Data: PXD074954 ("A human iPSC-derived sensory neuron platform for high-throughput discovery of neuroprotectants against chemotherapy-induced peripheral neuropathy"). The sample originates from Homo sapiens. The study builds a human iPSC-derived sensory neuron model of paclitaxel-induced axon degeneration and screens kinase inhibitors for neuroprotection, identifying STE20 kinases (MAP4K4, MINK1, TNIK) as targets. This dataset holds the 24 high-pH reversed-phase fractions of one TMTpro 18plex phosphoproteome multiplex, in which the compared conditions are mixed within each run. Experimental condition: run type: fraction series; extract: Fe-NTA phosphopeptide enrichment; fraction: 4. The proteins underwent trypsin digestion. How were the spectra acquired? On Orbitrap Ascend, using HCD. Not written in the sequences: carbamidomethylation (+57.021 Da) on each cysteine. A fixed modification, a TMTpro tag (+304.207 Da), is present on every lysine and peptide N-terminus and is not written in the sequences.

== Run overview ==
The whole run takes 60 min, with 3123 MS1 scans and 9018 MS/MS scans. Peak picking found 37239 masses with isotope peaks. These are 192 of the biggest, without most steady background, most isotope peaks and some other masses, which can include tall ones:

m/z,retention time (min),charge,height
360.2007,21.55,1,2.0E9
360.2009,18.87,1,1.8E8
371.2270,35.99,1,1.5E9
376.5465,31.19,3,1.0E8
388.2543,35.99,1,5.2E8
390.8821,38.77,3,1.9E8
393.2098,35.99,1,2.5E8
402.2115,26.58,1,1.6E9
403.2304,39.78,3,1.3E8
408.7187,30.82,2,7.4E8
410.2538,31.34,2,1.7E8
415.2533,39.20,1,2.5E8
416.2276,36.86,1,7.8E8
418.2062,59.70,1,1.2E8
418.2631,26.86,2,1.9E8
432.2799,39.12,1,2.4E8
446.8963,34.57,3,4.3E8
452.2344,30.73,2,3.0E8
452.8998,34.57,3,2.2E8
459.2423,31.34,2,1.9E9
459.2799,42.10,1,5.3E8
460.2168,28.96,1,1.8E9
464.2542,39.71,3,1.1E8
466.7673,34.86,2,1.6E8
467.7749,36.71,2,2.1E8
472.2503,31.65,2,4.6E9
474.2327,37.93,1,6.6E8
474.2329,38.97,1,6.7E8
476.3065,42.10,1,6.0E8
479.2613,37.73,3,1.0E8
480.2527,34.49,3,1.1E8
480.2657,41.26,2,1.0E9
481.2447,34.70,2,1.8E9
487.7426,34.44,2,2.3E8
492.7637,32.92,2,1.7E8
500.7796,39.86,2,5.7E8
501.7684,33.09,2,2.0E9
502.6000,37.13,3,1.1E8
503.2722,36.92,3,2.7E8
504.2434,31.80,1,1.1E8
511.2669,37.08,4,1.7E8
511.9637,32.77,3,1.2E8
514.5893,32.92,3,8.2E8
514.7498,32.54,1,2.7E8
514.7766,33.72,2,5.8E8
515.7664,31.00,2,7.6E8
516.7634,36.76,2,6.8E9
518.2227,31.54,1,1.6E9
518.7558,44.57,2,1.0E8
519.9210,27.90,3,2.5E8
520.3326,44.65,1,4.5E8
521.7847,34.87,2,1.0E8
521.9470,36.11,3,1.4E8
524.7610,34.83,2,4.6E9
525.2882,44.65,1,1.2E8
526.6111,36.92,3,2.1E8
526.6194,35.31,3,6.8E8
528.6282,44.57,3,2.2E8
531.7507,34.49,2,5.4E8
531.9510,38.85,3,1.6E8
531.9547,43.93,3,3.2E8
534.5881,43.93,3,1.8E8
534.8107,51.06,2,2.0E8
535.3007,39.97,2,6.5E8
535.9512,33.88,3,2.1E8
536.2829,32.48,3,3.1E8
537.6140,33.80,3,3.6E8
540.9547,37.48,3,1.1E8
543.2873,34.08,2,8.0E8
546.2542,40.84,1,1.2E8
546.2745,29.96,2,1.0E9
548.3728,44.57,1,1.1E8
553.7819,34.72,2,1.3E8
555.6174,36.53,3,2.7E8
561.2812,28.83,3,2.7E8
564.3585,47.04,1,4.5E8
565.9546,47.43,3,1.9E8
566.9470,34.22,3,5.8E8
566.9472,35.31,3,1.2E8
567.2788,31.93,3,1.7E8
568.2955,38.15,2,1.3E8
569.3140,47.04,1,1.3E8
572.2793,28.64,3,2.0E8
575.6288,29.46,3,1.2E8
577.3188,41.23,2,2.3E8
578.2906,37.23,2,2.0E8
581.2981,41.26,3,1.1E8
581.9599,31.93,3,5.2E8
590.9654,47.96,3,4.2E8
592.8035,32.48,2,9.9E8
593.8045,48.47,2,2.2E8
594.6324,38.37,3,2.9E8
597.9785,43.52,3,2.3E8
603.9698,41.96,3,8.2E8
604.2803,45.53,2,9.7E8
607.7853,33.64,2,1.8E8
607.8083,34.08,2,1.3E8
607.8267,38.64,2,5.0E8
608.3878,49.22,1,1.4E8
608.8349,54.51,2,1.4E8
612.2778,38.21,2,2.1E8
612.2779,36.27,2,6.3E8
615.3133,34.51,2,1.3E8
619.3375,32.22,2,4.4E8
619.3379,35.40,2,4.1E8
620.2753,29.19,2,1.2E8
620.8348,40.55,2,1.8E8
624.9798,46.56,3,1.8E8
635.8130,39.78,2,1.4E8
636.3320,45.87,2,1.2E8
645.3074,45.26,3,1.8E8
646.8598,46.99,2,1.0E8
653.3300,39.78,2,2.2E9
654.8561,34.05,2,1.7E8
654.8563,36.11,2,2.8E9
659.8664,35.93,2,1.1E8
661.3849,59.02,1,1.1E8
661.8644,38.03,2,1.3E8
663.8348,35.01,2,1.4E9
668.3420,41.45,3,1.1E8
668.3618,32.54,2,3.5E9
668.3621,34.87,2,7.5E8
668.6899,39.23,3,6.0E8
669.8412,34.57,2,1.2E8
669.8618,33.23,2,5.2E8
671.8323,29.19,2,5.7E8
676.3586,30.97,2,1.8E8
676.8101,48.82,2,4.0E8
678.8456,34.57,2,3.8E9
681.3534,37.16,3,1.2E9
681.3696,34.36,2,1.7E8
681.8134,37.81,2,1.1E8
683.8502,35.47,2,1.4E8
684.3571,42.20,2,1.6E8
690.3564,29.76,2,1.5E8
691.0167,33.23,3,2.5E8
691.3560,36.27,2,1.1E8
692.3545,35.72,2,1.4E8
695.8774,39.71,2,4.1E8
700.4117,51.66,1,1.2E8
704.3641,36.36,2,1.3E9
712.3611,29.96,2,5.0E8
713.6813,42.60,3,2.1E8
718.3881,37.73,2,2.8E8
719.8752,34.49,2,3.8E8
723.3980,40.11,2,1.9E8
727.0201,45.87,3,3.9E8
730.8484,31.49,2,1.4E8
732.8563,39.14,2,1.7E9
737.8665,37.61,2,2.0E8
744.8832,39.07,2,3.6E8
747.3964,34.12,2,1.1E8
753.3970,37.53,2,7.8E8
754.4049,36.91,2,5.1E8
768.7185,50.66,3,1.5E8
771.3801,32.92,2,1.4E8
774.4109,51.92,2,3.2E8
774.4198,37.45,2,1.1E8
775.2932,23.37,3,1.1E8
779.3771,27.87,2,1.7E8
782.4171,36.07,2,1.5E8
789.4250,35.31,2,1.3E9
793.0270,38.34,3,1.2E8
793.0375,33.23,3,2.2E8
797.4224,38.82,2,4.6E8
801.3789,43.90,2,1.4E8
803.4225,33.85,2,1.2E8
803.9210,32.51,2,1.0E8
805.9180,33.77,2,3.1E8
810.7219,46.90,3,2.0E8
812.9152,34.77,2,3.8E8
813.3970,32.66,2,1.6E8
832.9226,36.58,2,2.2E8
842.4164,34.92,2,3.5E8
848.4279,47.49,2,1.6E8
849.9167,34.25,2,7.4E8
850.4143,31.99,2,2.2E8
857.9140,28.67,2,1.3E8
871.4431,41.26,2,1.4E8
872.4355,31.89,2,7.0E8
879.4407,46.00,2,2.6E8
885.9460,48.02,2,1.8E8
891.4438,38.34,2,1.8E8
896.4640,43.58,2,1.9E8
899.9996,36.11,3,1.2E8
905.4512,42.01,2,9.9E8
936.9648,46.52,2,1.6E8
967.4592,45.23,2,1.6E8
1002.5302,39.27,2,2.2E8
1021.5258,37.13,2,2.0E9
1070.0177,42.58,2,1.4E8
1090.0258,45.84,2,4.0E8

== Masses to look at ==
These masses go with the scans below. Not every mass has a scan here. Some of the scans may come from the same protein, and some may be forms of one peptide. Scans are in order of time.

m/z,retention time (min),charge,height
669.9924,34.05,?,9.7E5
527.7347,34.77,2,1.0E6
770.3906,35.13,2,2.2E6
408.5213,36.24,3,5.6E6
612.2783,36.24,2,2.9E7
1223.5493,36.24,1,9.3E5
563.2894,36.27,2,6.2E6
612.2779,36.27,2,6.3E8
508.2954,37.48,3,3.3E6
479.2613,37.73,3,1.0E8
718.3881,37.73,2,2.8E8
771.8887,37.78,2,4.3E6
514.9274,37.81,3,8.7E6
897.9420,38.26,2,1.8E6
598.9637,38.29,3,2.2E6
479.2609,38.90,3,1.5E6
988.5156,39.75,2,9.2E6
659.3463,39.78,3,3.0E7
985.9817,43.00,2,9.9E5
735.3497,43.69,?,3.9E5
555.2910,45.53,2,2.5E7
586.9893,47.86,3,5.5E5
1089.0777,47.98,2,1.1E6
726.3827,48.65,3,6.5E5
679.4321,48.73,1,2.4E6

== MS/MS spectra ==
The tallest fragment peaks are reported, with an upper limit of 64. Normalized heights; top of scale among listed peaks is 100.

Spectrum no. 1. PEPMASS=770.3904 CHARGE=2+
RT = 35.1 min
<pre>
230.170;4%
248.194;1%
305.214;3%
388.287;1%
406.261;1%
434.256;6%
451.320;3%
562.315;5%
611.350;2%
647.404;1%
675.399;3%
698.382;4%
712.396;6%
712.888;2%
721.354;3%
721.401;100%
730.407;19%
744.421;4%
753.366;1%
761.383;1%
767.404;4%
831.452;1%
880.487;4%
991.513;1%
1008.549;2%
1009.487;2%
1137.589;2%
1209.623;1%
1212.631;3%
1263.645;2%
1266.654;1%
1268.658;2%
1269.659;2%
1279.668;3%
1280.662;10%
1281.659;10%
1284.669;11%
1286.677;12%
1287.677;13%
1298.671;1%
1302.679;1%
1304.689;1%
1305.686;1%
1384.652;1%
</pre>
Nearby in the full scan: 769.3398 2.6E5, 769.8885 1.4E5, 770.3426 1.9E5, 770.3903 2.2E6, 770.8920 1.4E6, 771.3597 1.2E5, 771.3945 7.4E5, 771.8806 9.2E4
Explained peaks:
451.320 y1 +K
611.350 y2 +C
698.382 y3 +S
434.256 b1 +E
562.315 b2 +Q
675.399 b3 +L
767.404 y4-H3PO4
880.487 y5-H3PO4
1008.549 y6-H3PO4
744.421 b4-H3PO4
831.452 b5-H3PO4
406.261 a1
647.404 a3
721.401 parent-H3PO4++
761.383 parent-H2O++
305.214 intact tag
Peptide: EQLS(+79.97)SCK
Estimated confidence: almost certain, 98%
Source protein: Uncharacterized protein C11orf96 (C11orf96, Q7Z7L8)

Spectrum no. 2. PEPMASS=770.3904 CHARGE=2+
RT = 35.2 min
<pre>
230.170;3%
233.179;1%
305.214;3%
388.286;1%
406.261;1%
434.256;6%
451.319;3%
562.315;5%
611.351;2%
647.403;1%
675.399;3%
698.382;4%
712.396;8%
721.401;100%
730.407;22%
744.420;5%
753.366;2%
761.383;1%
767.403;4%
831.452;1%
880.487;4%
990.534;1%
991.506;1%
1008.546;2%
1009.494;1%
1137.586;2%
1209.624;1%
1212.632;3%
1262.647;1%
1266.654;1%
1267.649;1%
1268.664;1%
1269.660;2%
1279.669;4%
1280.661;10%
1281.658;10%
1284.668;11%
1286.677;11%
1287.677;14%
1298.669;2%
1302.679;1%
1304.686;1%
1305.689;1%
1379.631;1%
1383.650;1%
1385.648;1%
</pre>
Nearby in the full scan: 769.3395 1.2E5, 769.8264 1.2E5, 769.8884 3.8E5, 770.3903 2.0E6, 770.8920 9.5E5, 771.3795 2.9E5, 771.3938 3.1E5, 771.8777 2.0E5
The same precursor as scan 1 and at about the same time. The peaks in common include that scan's b1, b2, b3, y1, y2 and y3.
Explained peaks:
451.319 y1 +K
611.351 y2 +C
698.382 y3 +S
434.256 b1 +E
562.315 b2 +Q
675.399 b3 +L
767.403 y4-H3PO4
880.487 y5-H3PO4
1008.546 y6-H3PO4
744.420 b4-H3PO4
831.452 b5-H3PO4
406.261 a1
647.403 a3
721.401 parent-H3PO4++
761.383 parent-H2O++
305.214 intact tag
Peptide: EQLS(+79.97)SCK
Estimated confidence: almost certain, 99%
Source protein: Uncharacterized protein C11orf96 (C11orf96, Q7Z7L8)

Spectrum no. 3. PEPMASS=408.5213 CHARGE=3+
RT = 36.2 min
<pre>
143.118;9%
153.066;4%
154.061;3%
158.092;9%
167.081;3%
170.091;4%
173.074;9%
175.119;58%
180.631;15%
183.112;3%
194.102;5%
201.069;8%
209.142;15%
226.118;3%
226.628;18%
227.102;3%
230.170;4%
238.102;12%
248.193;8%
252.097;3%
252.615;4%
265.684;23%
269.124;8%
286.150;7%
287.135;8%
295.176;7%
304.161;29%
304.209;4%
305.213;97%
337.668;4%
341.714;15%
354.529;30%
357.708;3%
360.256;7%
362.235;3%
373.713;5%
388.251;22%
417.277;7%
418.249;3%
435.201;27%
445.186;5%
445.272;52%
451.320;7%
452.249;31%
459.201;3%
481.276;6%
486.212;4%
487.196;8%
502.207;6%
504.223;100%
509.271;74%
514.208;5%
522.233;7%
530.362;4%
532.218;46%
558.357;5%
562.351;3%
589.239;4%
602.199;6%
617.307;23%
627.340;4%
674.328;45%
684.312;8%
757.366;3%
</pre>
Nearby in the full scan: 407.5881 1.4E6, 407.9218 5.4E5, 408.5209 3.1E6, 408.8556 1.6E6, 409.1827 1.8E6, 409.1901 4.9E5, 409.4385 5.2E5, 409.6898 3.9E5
Explained peaks:
175.119 y1 +R
304.161 y2 +E
435.201 y3 +M
602.199 y4 +S(+79.97)
452.249 b1 +M(+15.99)
509.271 b2 +G
158.092 y1-NH3
286.150 y2-H2O
287.135 y2-NH3
504.223 y4-H3PO4
252.615 y4-H3PO4++
617.307 y5-H3PO4
674.328 y6-H3PO4
337.668 y6-H3PO4++
445.272 b2-CH4SO
558.357 b3-CH4SO
481.276 a2
305.213 intact tag
Peptide: M(+15.99)GLS(+79.97)MER
Estimated confidence: almost certain, 99%
Source protein: Heterogeneous nuclear ribonucleoprotein M (HNRNPM, P52272)

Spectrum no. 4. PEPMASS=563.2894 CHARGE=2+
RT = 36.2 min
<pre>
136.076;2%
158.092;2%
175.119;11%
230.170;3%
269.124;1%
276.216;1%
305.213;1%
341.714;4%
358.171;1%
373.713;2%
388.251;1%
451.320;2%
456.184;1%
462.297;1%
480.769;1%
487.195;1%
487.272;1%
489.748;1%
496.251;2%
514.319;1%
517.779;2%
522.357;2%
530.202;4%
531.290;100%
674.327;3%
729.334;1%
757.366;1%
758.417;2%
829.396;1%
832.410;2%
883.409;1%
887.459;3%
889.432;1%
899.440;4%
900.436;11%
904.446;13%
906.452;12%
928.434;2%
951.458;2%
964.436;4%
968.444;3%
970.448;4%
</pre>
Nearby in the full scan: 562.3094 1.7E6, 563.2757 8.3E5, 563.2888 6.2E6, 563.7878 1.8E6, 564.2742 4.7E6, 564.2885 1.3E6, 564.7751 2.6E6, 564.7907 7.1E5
Explained peaks:
175.119 y1 +R
674.327 y6
951.458 b6
158.092 y1-NH3
269.124 y2-NH3
487.195 y4-NH3
887.459 b6-CH4SO
531.290 parent-CH4SO++
305.213 intact tag
Peptide: M(+15.99)GLSME(-18.01)R
Estimated confidence: less likely, 15%
Alternative assignments: M(+15.99)GLS(-18.01)MER [less likely, 15%]
Source protein: Heterogeneous nuclear ribonucleoprotein M (HNRNPM, P52272), if the peptide is right

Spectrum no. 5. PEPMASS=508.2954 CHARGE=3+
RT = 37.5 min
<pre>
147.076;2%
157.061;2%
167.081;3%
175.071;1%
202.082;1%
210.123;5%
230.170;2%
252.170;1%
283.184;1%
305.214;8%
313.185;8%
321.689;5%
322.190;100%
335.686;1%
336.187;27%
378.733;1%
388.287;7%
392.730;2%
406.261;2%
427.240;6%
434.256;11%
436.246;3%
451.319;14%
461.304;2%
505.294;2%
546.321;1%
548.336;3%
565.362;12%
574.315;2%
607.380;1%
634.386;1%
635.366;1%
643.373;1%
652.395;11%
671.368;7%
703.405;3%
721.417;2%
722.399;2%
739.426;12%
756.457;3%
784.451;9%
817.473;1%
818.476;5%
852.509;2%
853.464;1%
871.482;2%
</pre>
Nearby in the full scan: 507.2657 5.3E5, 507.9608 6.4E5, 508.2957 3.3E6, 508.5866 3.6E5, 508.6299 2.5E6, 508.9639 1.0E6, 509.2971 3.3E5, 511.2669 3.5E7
Explained peaks:
451.319 y1 +K
565.362 y2 +N
283.184 y2++
652.395 y3 +S
739.426 y4 +S
852.509 y5 +L
434.256 b1 +E
505.294 b2 +A
574.315 b3 +S(-18.01)
671.368 b4 +P
784.451 b5 +L
871.482 b6 +S
548.336 y2-NH3
634.386 y3-H2O
635.366 y3-NH3
721.417 y4-H2O
722.399 y4-NH3
406.261 a1
546.321 a3
643.373 a4
756.457 a5
305.214 intact tag
Peptide: EAS(-18.01)PLSSNK
Estimated confidence: highly likely, 90%
Source protein: Zinc finger protein 711 (ZNF711, Q9Y462)

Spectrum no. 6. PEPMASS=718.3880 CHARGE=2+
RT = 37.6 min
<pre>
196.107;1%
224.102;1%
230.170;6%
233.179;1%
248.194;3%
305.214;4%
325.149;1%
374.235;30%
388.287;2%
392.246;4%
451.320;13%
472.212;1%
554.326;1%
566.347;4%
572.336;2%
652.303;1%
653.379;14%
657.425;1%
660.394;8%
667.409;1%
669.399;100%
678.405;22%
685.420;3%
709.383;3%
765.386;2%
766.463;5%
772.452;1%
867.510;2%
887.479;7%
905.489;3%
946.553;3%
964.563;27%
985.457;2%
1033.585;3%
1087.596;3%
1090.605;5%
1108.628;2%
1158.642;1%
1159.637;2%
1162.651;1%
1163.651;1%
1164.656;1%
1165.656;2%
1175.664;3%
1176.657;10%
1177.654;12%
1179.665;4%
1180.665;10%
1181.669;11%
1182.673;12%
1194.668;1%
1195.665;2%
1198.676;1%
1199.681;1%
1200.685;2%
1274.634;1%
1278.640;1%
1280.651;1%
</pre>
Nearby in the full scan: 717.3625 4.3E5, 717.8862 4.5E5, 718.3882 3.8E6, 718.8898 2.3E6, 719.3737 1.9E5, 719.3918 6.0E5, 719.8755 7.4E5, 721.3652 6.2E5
Explained peaks:
451.320 y1 +K
566.347 y2 +D
653.379 y3 +S
766.463 y4 +I
867.510 y5 +T
964.563 y6 +P
472.212 b1 +S(+79.97)
985.457 b6
946.553 y6-H2O
572.336 b3-H3PO4
652.303 b3-H2O
685.420 b4-H3PO4
765.386 b4-H2O
772.452 b5-H3PO4
887.479 b6-H3PO4
669.399 parent-H3PO4++
709.383 parent-H2O++
305.214 intact tag
Peptide: S(+79.97)PTISDK
Estimated confidence: almost certain, 99%
Source protein: Zinc finger protein 609 (ZNF609, O15014)

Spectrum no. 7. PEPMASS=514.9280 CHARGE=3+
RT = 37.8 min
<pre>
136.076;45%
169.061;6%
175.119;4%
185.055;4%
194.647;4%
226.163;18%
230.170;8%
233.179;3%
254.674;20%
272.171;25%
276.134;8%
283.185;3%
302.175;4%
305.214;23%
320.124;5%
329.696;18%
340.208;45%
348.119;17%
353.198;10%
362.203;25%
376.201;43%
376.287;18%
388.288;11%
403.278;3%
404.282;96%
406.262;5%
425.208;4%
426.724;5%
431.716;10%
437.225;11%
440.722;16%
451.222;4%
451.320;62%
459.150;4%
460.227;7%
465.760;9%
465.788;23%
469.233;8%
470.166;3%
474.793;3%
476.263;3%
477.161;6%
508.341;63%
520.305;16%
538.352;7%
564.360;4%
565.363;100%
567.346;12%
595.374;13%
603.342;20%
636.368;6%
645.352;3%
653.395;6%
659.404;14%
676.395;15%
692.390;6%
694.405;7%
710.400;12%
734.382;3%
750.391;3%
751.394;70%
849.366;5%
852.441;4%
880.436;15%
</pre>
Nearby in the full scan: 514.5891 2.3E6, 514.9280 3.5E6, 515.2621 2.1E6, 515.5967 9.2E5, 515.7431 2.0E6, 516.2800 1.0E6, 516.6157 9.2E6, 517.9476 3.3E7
Explained peaks:
451.320 y1 +K
226.163 y1++
508.341 y2 +G
254.674 y2++
565.363 y3 +G
283.185 y3++
694.405 y4 +E
404.282 b1 +V
567.346 b2 +Y
849.366 b4 +S(+79.97)D
676.395 y4-H2O
636.368 b3-H3PO4
751.394 b4-H3PO4
880.436 b5-H3PO4
376.287 a1
136.076 imm(Y)
305.214 intact tag
Peptide: VYS(+79.97)DEGGK
Estimated confidence: almost certain, 99%
Source protein: VPS9 domain-containing protein 1 (VPS9D1, Q9Y2B5)

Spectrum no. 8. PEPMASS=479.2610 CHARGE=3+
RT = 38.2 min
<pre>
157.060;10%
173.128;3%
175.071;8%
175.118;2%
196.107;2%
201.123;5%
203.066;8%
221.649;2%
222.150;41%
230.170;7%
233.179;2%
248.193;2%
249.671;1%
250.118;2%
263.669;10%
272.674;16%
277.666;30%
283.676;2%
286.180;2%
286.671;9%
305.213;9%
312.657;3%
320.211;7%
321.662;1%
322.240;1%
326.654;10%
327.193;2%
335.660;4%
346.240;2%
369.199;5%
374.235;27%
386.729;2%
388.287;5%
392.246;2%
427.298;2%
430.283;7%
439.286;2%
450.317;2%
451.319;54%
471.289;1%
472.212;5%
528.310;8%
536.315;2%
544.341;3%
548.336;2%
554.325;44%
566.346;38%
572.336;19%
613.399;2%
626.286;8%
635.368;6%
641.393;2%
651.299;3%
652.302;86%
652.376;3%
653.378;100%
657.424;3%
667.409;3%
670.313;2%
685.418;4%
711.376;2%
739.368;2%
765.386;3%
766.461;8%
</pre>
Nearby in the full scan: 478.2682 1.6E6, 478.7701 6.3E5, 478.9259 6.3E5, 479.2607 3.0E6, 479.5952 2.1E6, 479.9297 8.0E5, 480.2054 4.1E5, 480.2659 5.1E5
The same neutral mass as scan 6, in a different charge state. The peaks in common include scan 6's b1, y1, y2, y3 and y4.
Explained peaks:
451.319 y1 +K
566.346 y2 +D
283.676 y2++
653.378 y3 +S
327.193 y3++
766.461 y4 +I
472.212 b1 +S(+79.97)
670.313 b3 +PT
548.336 y2-H2O
635.368 y3-H2O
471.289 b2-H3PO4
572.336 b3-H3PO4
652.302 b3-H2O
685.418 b4-H3PO4
765.386 b4-H2O
173.128 IS-CO internal
175.071 SD-CO internal
201.123 IS internal
203.066 SD internal
305.213 intact tag
Peptide: S(+79.97)PTISDK
Estimated confidence: almost certain, 99%
Source protein: Zinc finger protein 609 (ZNF609, O15014)

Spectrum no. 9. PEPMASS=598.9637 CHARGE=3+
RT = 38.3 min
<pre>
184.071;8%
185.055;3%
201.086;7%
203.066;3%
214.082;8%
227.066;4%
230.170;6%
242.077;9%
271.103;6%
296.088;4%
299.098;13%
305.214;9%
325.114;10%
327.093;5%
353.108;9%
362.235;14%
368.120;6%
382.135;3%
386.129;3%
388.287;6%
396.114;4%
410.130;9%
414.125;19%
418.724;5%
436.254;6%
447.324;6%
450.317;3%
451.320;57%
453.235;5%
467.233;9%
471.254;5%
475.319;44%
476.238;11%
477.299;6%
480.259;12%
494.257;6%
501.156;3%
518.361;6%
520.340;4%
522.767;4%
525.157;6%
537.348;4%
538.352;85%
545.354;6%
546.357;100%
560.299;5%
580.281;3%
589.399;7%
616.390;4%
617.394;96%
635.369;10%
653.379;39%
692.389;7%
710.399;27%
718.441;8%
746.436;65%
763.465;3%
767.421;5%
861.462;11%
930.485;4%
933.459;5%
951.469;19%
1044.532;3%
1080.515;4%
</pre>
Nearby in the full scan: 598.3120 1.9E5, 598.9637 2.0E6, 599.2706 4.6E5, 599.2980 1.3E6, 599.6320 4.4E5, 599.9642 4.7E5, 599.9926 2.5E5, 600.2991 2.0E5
Explained peaks:
451.320 y1 +K
538.352 y2 +S
653.379 y3 +D
710.399 y4 +G
767.421 y5 +G
362.235 b1 +G
475.319 b2 +L
546.357 b3 +A
617.394 b4 +A
746.436 b5 +E
861.462 b6 +D
520.340 y2-H2O
635.369 y3-H2O
692.389 y4-H2O
418.724 y6-H3PO4++
951.469 y7-H3PO4
476.238 y7-H3PO4++
1080.515 y8-H3PO4
930.485 b7-H3PO4
1044.532 b9-H3PO4
447.324 a2
518.361 a3
589.399 a4
718.441 a5
185.055 DS-H2O internal
201.086 AE internal
203.066 DS internal
305.214 intact tag
Peptide: GLAAEDS(+79.97)GGDSK
Estimated confidence: almost certain, 99%
Source protein: N-alpha-acetyltransferase 10 (NAA10, P41227)

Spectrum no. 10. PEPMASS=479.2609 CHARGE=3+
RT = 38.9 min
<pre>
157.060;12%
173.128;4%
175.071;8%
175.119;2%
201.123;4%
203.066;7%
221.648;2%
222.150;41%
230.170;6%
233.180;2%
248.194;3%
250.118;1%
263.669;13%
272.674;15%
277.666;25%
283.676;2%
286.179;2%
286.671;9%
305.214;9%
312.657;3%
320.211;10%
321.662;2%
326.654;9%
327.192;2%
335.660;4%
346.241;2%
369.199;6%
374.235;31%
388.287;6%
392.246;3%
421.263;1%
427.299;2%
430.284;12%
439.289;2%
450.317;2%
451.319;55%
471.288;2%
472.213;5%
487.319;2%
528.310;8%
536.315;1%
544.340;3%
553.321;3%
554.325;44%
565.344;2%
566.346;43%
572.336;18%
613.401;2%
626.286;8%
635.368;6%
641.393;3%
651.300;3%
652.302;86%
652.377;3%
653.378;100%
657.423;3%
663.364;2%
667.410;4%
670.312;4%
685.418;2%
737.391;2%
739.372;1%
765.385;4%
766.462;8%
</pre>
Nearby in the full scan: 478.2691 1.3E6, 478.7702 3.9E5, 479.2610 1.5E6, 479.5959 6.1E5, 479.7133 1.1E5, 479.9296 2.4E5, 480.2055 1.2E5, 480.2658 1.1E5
The same precursor as scan 8. The peaks in common include that scan's b1, b3, y1, y2, y2++, y3, y3++ and y4.
Explained peaks:
451.319 y1 +K
566.346 y2 +D
283.676 y2++
653.378 y3 +S
327.192 y3++
766.462 y4 +I
472.213 b1 +S(+79.97)
670.312 b3 +PT
635.368 y3-H2O
471.288 b2-H3PO4
572.336 b3-H3PO4
652.302 b3-H2O
685.418 b4-H3PO4
765.385 b4-H2O
173.128 IS-CO internal
175.071 SD-CO internal
201.123 IS internal
203.066 SD internal
305.214 intact tag
Peptide: S(+79.97)PTISDK
Estimated confidence: almost certain, 99%
Source protein: Zinc finger protein 609 (ZNF609, O15014)

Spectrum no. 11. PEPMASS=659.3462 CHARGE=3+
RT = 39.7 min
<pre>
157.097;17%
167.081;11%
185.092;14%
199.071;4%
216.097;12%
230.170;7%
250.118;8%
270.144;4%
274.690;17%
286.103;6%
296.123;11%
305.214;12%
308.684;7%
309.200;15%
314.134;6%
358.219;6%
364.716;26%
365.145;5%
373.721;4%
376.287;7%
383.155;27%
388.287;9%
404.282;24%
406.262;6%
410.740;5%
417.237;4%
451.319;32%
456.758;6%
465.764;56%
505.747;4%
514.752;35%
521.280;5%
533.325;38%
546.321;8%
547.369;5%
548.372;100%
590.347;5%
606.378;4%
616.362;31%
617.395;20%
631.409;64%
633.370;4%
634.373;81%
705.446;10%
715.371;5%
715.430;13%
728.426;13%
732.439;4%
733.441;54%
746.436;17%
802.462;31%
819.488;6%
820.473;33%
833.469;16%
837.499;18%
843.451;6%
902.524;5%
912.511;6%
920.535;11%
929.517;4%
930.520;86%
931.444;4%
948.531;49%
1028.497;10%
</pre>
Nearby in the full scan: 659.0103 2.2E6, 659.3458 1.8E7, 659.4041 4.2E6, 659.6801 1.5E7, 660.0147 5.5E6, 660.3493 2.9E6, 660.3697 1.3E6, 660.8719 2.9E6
Explained peaks:
451.319 y1 +K
548.372 y2 +P
274.690 y2++
715.371 y3 +S(+79.97)
931.444 y5 +SE
1028.497 y6 +P
514.752 y6++
404.282 b1 +V
533.325 b2 +E
634.373 b3 +T
733.441 b4 +V
820.473 b5 +S
948.531 b6 +Q
617.395 y3-H3PO4
309.200 y3-H3PO4++
746.436 y4-H3PO4
373.721 y4-H3PO4++
833.469 y5-H3PO4
417.237 y5-H3PO4++
465.764 y6-H3PO4++
505.747 y6-H2O++
616.362 b3-H2O
715.430 b4-H2O
802.462 b5-H2O
930.520 b6-H2O
376.287 a1
606.378 a3
705.446 a4
920.535 a6
157.097 PS-CO internal
167.081 PS-H2O internal
185.092 PS internal
216.097 SQ internal
296.123 PSE-H2O internal
314.134 PSE internal
305.214 intact tag
Peptide: VETVSQPSES(+79.97)PK
Estimated confidence: almost certain, 99%
Source protein: Protein SCAF11 (SCAF11, Q99590)

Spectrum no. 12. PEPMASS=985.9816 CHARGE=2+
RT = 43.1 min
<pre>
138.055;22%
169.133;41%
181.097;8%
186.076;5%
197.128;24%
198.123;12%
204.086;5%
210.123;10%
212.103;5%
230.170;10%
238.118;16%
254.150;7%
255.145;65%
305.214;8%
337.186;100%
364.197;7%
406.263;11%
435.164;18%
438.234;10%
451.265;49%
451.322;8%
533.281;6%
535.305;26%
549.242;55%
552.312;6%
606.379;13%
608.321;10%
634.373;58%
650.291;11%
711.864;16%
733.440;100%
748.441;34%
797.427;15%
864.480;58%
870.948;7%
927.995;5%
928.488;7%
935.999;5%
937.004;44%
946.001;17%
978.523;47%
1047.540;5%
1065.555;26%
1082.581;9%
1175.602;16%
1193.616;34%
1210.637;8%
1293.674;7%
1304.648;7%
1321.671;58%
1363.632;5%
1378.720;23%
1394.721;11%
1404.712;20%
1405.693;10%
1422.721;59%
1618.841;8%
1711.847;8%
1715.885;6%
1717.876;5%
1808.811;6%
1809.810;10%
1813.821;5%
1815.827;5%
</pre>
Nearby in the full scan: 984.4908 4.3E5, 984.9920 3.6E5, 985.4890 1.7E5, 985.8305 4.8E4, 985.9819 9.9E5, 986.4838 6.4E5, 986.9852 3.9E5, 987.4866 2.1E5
Explained peaks: none
Peptide: unassigned

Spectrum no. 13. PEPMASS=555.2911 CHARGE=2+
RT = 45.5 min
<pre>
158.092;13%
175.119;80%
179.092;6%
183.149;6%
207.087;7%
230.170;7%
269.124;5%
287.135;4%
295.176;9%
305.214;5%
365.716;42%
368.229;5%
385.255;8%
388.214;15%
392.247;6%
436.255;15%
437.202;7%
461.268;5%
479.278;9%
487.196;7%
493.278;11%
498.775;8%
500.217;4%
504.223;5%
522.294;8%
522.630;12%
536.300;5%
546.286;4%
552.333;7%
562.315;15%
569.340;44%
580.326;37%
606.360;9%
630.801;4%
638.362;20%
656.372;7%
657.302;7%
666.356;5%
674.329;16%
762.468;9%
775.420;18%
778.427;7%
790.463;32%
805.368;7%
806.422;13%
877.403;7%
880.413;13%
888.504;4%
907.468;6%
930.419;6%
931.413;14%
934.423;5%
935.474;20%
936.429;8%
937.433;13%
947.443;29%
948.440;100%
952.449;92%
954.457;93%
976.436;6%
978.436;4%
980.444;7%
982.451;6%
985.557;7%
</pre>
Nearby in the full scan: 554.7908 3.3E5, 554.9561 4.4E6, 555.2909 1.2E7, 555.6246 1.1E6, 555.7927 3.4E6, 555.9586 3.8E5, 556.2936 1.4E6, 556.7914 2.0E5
Explained peaks:
175.119 y1 +R
504.223 y4 +S(-18.01)ME
674.329 y6 +GL
436.255 b1 +M
493.278 b2 +G
606.360 b3 +L
806.422 b5 +S(-18.01)M
158.092 y1-NH3
287.135 y2-NH3
487.196 y4-NH3
657.302 y6-NH3
778.427 a5
546.286 parent-H2O++
305.214 intact tag
Peptide: MGLS(-18.01)MER
Estimated confidence: highly likely, 85%
Source protein: Heterogeneous nuclear ribonucleoprotein M (HNRNPM, P52272)

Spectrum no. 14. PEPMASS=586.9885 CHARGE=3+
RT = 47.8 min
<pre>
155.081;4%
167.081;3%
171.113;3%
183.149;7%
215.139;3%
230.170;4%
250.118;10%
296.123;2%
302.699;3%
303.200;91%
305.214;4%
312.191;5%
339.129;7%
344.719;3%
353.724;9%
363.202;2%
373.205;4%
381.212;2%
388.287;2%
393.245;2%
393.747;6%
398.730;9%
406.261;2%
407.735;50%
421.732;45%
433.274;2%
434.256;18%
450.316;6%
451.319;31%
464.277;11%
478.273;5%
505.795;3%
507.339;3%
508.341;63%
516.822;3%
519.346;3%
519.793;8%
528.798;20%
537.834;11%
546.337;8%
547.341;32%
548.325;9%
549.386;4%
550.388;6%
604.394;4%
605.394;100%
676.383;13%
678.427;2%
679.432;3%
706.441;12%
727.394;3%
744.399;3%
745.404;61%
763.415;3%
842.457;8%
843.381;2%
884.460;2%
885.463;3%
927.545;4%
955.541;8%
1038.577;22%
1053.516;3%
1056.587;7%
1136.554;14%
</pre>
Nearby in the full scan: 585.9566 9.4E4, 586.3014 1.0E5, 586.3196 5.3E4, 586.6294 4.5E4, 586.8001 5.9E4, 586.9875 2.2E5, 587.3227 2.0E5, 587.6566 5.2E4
Explained peaks:
451.319 y1 +K
508.341 y2 +G
605.394 y3 +P
303.200 y3++
706.441 y4 +T
353.724 y4++
434.256 b1 +E
547.341 b2 +L
676.383 b3 +E
843.381 b4 +S(+79.97)
1053.516 b6 +PL
344.719 y4-H2O++
745.404 b4-H3PO4
842.457 b5-H3PO4
955.541 b6-H3PO4
1056.587 b7-H3PO4
1136.554 b7-H2O
406.261 a1
519.346 a2
155.081 PG internal
215.139 LT internal
312.191 PLT internal
305.214 intact tag
Peptide: ELES(+79.97)PLTPGK
Estimated confidence: almost certain, 99%
Source protein: Zinc finger protein 609 (ZNF609, O15014)

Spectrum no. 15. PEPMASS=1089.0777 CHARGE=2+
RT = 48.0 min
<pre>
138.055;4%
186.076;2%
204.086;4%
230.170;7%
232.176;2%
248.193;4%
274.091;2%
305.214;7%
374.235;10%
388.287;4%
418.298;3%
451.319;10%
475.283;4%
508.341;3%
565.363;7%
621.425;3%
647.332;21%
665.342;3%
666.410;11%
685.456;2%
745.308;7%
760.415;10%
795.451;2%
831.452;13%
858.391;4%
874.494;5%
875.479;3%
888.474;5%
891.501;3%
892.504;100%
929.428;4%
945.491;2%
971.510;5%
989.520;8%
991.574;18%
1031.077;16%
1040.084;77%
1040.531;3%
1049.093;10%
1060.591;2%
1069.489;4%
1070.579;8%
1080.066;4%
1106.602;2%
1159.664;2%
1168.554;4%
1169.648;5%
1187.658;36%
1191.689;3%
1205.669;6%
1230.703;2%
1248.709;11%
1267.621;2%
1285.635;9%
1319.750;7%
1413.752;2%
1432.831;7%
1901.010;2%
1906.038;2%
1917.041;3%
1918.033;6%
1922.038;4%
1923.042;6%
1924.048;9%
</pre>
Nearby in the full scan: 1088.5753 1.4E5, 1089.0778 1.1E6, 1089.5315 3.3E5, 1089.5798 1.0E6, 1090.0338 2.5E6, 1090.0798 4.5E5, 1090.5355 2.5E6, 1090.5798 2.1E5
Explained peaks:
451.319 y1 +K
565.363 y2 +N
666.410 y3 +T
795.451 y4 +E
892.504 y5 +P
991.574 y6 +V
1191.689 y8 +TV
1248.709 y9 +G
1319.750 y10 +A
1432.831 y11 +I
745.308 b4
858.391 b5 +I
929.428 b6 +A
1285.635 b10
874.494 y5-H2O
875.479 y5-NH3
1230.703 y9-H2O
475.283 b2-H3PO4
647.332 b4-H3PO4
760.415 b5-H3PO4
831.452 b6-H3PO4
888.474 b7-H3PO4
989.520 b8-H3PO4
1069.489 b8-H2O
1168.554 b9-H2O
1187.658 b10-H3PO4
1267.621 b10-H2O
1413.752 b12-H3PO4
1040.084 parent-H3PO4++
1080.066 parent-H2O++
305.214 intact tag
Peptide: S(+79.97)TGDIAGTVVPETNK
Estimated confidence: highly likely, 85%
Source protein: Tight junction protein 2 (TJP2, Q9UDY2)

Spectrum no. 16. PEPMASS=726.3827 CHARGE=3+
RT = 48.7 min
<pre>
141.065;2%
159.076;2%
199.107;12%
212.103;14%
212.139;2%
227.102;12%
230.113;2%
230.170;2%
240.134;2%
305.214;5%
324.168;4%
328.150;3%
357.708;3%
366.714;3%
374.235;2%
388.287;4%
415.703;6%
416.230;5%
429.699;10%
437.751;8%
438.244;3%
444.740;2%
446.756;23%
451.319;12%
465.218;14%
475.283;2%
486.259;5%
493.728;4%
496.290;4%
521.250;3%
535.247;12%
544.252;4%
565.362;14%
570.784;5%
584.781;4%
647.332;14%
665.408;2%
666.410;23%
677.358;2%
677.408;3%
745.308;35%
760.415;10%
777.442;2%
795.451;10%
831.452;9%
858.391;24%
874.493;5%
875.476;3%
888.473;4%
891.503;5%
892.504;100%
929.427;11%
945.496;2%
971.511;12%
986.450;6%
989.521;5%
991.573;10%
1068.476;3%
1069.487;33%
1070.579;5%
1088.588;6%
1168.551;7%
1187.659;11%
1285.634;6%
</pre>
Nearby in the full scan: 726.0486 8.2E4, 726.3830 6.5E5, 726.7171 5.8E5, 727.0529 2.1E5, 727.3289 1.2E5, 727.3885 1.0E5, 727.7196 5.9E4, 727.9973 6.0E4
Same neutral mass as scan 15, at another charge. Recurring here: scan 15's b6, b10, y1, y2, y3, y4, y5 and y6.
Explained peaks:
451.319 y1 +K
565.362 y2 +N
666.410 y3 +T
795.451 y4 +E
892.504 y5 +P
446.756 y5++
991.573 y6 +V
496.290 y6++
745.308 b4
858.391 b5 +I
929.427 b6 +A
986.450 b7 +G
1285.634 b10 +TVV
777.442 y4-H2O
874.493 y5-H2O
875.476 y5-NH3
437.751 y5-H2O++
438.244 y5-NH3++
475.283 b2-H3PO4
647.332 b4-H3PO4
760.415 b5-H3PO4
831.452 b6-H3PO4
888.473 b7-H3PO4
989.521 b8-H3PO4
1069.487 b8-H2O
1088.588 b9-H3PO4
1168.551 b9-H2O
1187.659 b10-H3PO4
141.065 TG-H2O internal
159.076 TG internal
199.107 PE-CO internal
212.103 AGT-H2O internal
227.102 PE internal
230.113 AGT internal
328.150 PET internal
305.214 intact tag
Peptide: S(+79.97)TGDIAGTVVPETNK
Estimated confidence: highly likely, 85%
Alternative assignments: ST(+79.97)GDIAGTVVPETNK [less likely, 15%]
Source protein: Tight junction protein 2 (TJP2, Q9UDY2)

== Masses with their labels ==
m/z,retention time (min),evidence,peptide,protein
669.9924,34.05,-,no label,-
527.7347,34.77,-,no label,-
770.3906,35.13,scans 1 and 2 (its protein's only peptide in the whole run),EQLS(+79.97)SCK,C11orf96 (rests on one peptide)
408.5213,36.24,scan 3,M(+15.99)GLS(+79.97)MER,HNRNPM
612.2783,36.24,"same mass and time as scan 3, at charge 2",M(+15.99)GLS(+79.97)MER,HNRNPM
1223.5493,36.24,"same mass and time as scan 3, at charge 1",M(+15.99)GLS(+79.97)MER,HNRNPM
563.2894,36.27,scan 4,M(+15.99)GLSME(-18.01)R (only a guess),"HNRNPM, if the peptide is right"
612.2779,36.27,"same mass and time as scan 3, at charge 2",M(+15.99)GLS(+79.97)MER,HNRNPM
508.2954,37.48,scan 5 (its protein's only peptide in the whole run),EAS(-18.01)PLSSNK,ZNF711 (rests on one peptide)
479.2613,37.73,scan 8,S(+79.97)PTISDK,ZNF609
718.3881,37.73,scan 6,S(+79.97)PTISDK,ZNF609
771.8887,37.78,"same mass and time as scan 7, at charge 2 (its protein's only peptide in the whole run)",VYS(+79.97)DEGGK,VPS9D1 (rests on one peptide)
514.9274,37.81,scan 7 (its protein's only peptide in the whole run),VYS(+79.97)DEGGK,VPS9D1 (rests on one peptide)
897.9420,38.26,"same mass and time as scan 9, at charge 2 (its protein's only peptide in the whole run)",GLAAEDS(+79.97)GGDSK,NAA10 (rests on one peptide)
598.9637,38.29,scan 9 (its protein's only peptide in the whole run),GLAAEDS(+79.97)GGDSK,NAA10 (rests on one peptide)
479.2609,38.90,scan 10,S(+79.97)PTISDK,ZNF609
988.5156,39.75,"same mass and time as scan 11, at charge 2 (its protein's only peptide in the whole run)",VETVSQPSES(+79.97)PK,SCAF11 (rests on one peptide)
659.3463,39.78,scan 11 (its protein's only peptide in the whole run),VETVSQPSES(+79.97)PK,SCAF11 (rests on one peptide)
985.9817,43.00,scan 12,no label,-
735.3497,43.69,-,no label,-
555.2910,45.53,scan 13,MGLS(-18.01)MER,HNRNPM
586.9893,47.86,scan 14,ELES(+79.97)PLTPGK,ZNF609
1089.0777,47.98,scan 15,S(+79.97)TGDIAGTVVPETNK,TJP2
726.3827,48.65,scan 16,S(+79.97)TGDIAGTVVPETNK (site uncertain),TJP2
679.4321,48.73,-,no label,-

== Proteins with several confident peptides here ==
- Scans 6, 8, 10 and 14: 2 peptides of Zinc finger protein 609 (ZNF609, O15014). These scans cover residues 740-749 and 1313-1319 of its 1411 residues.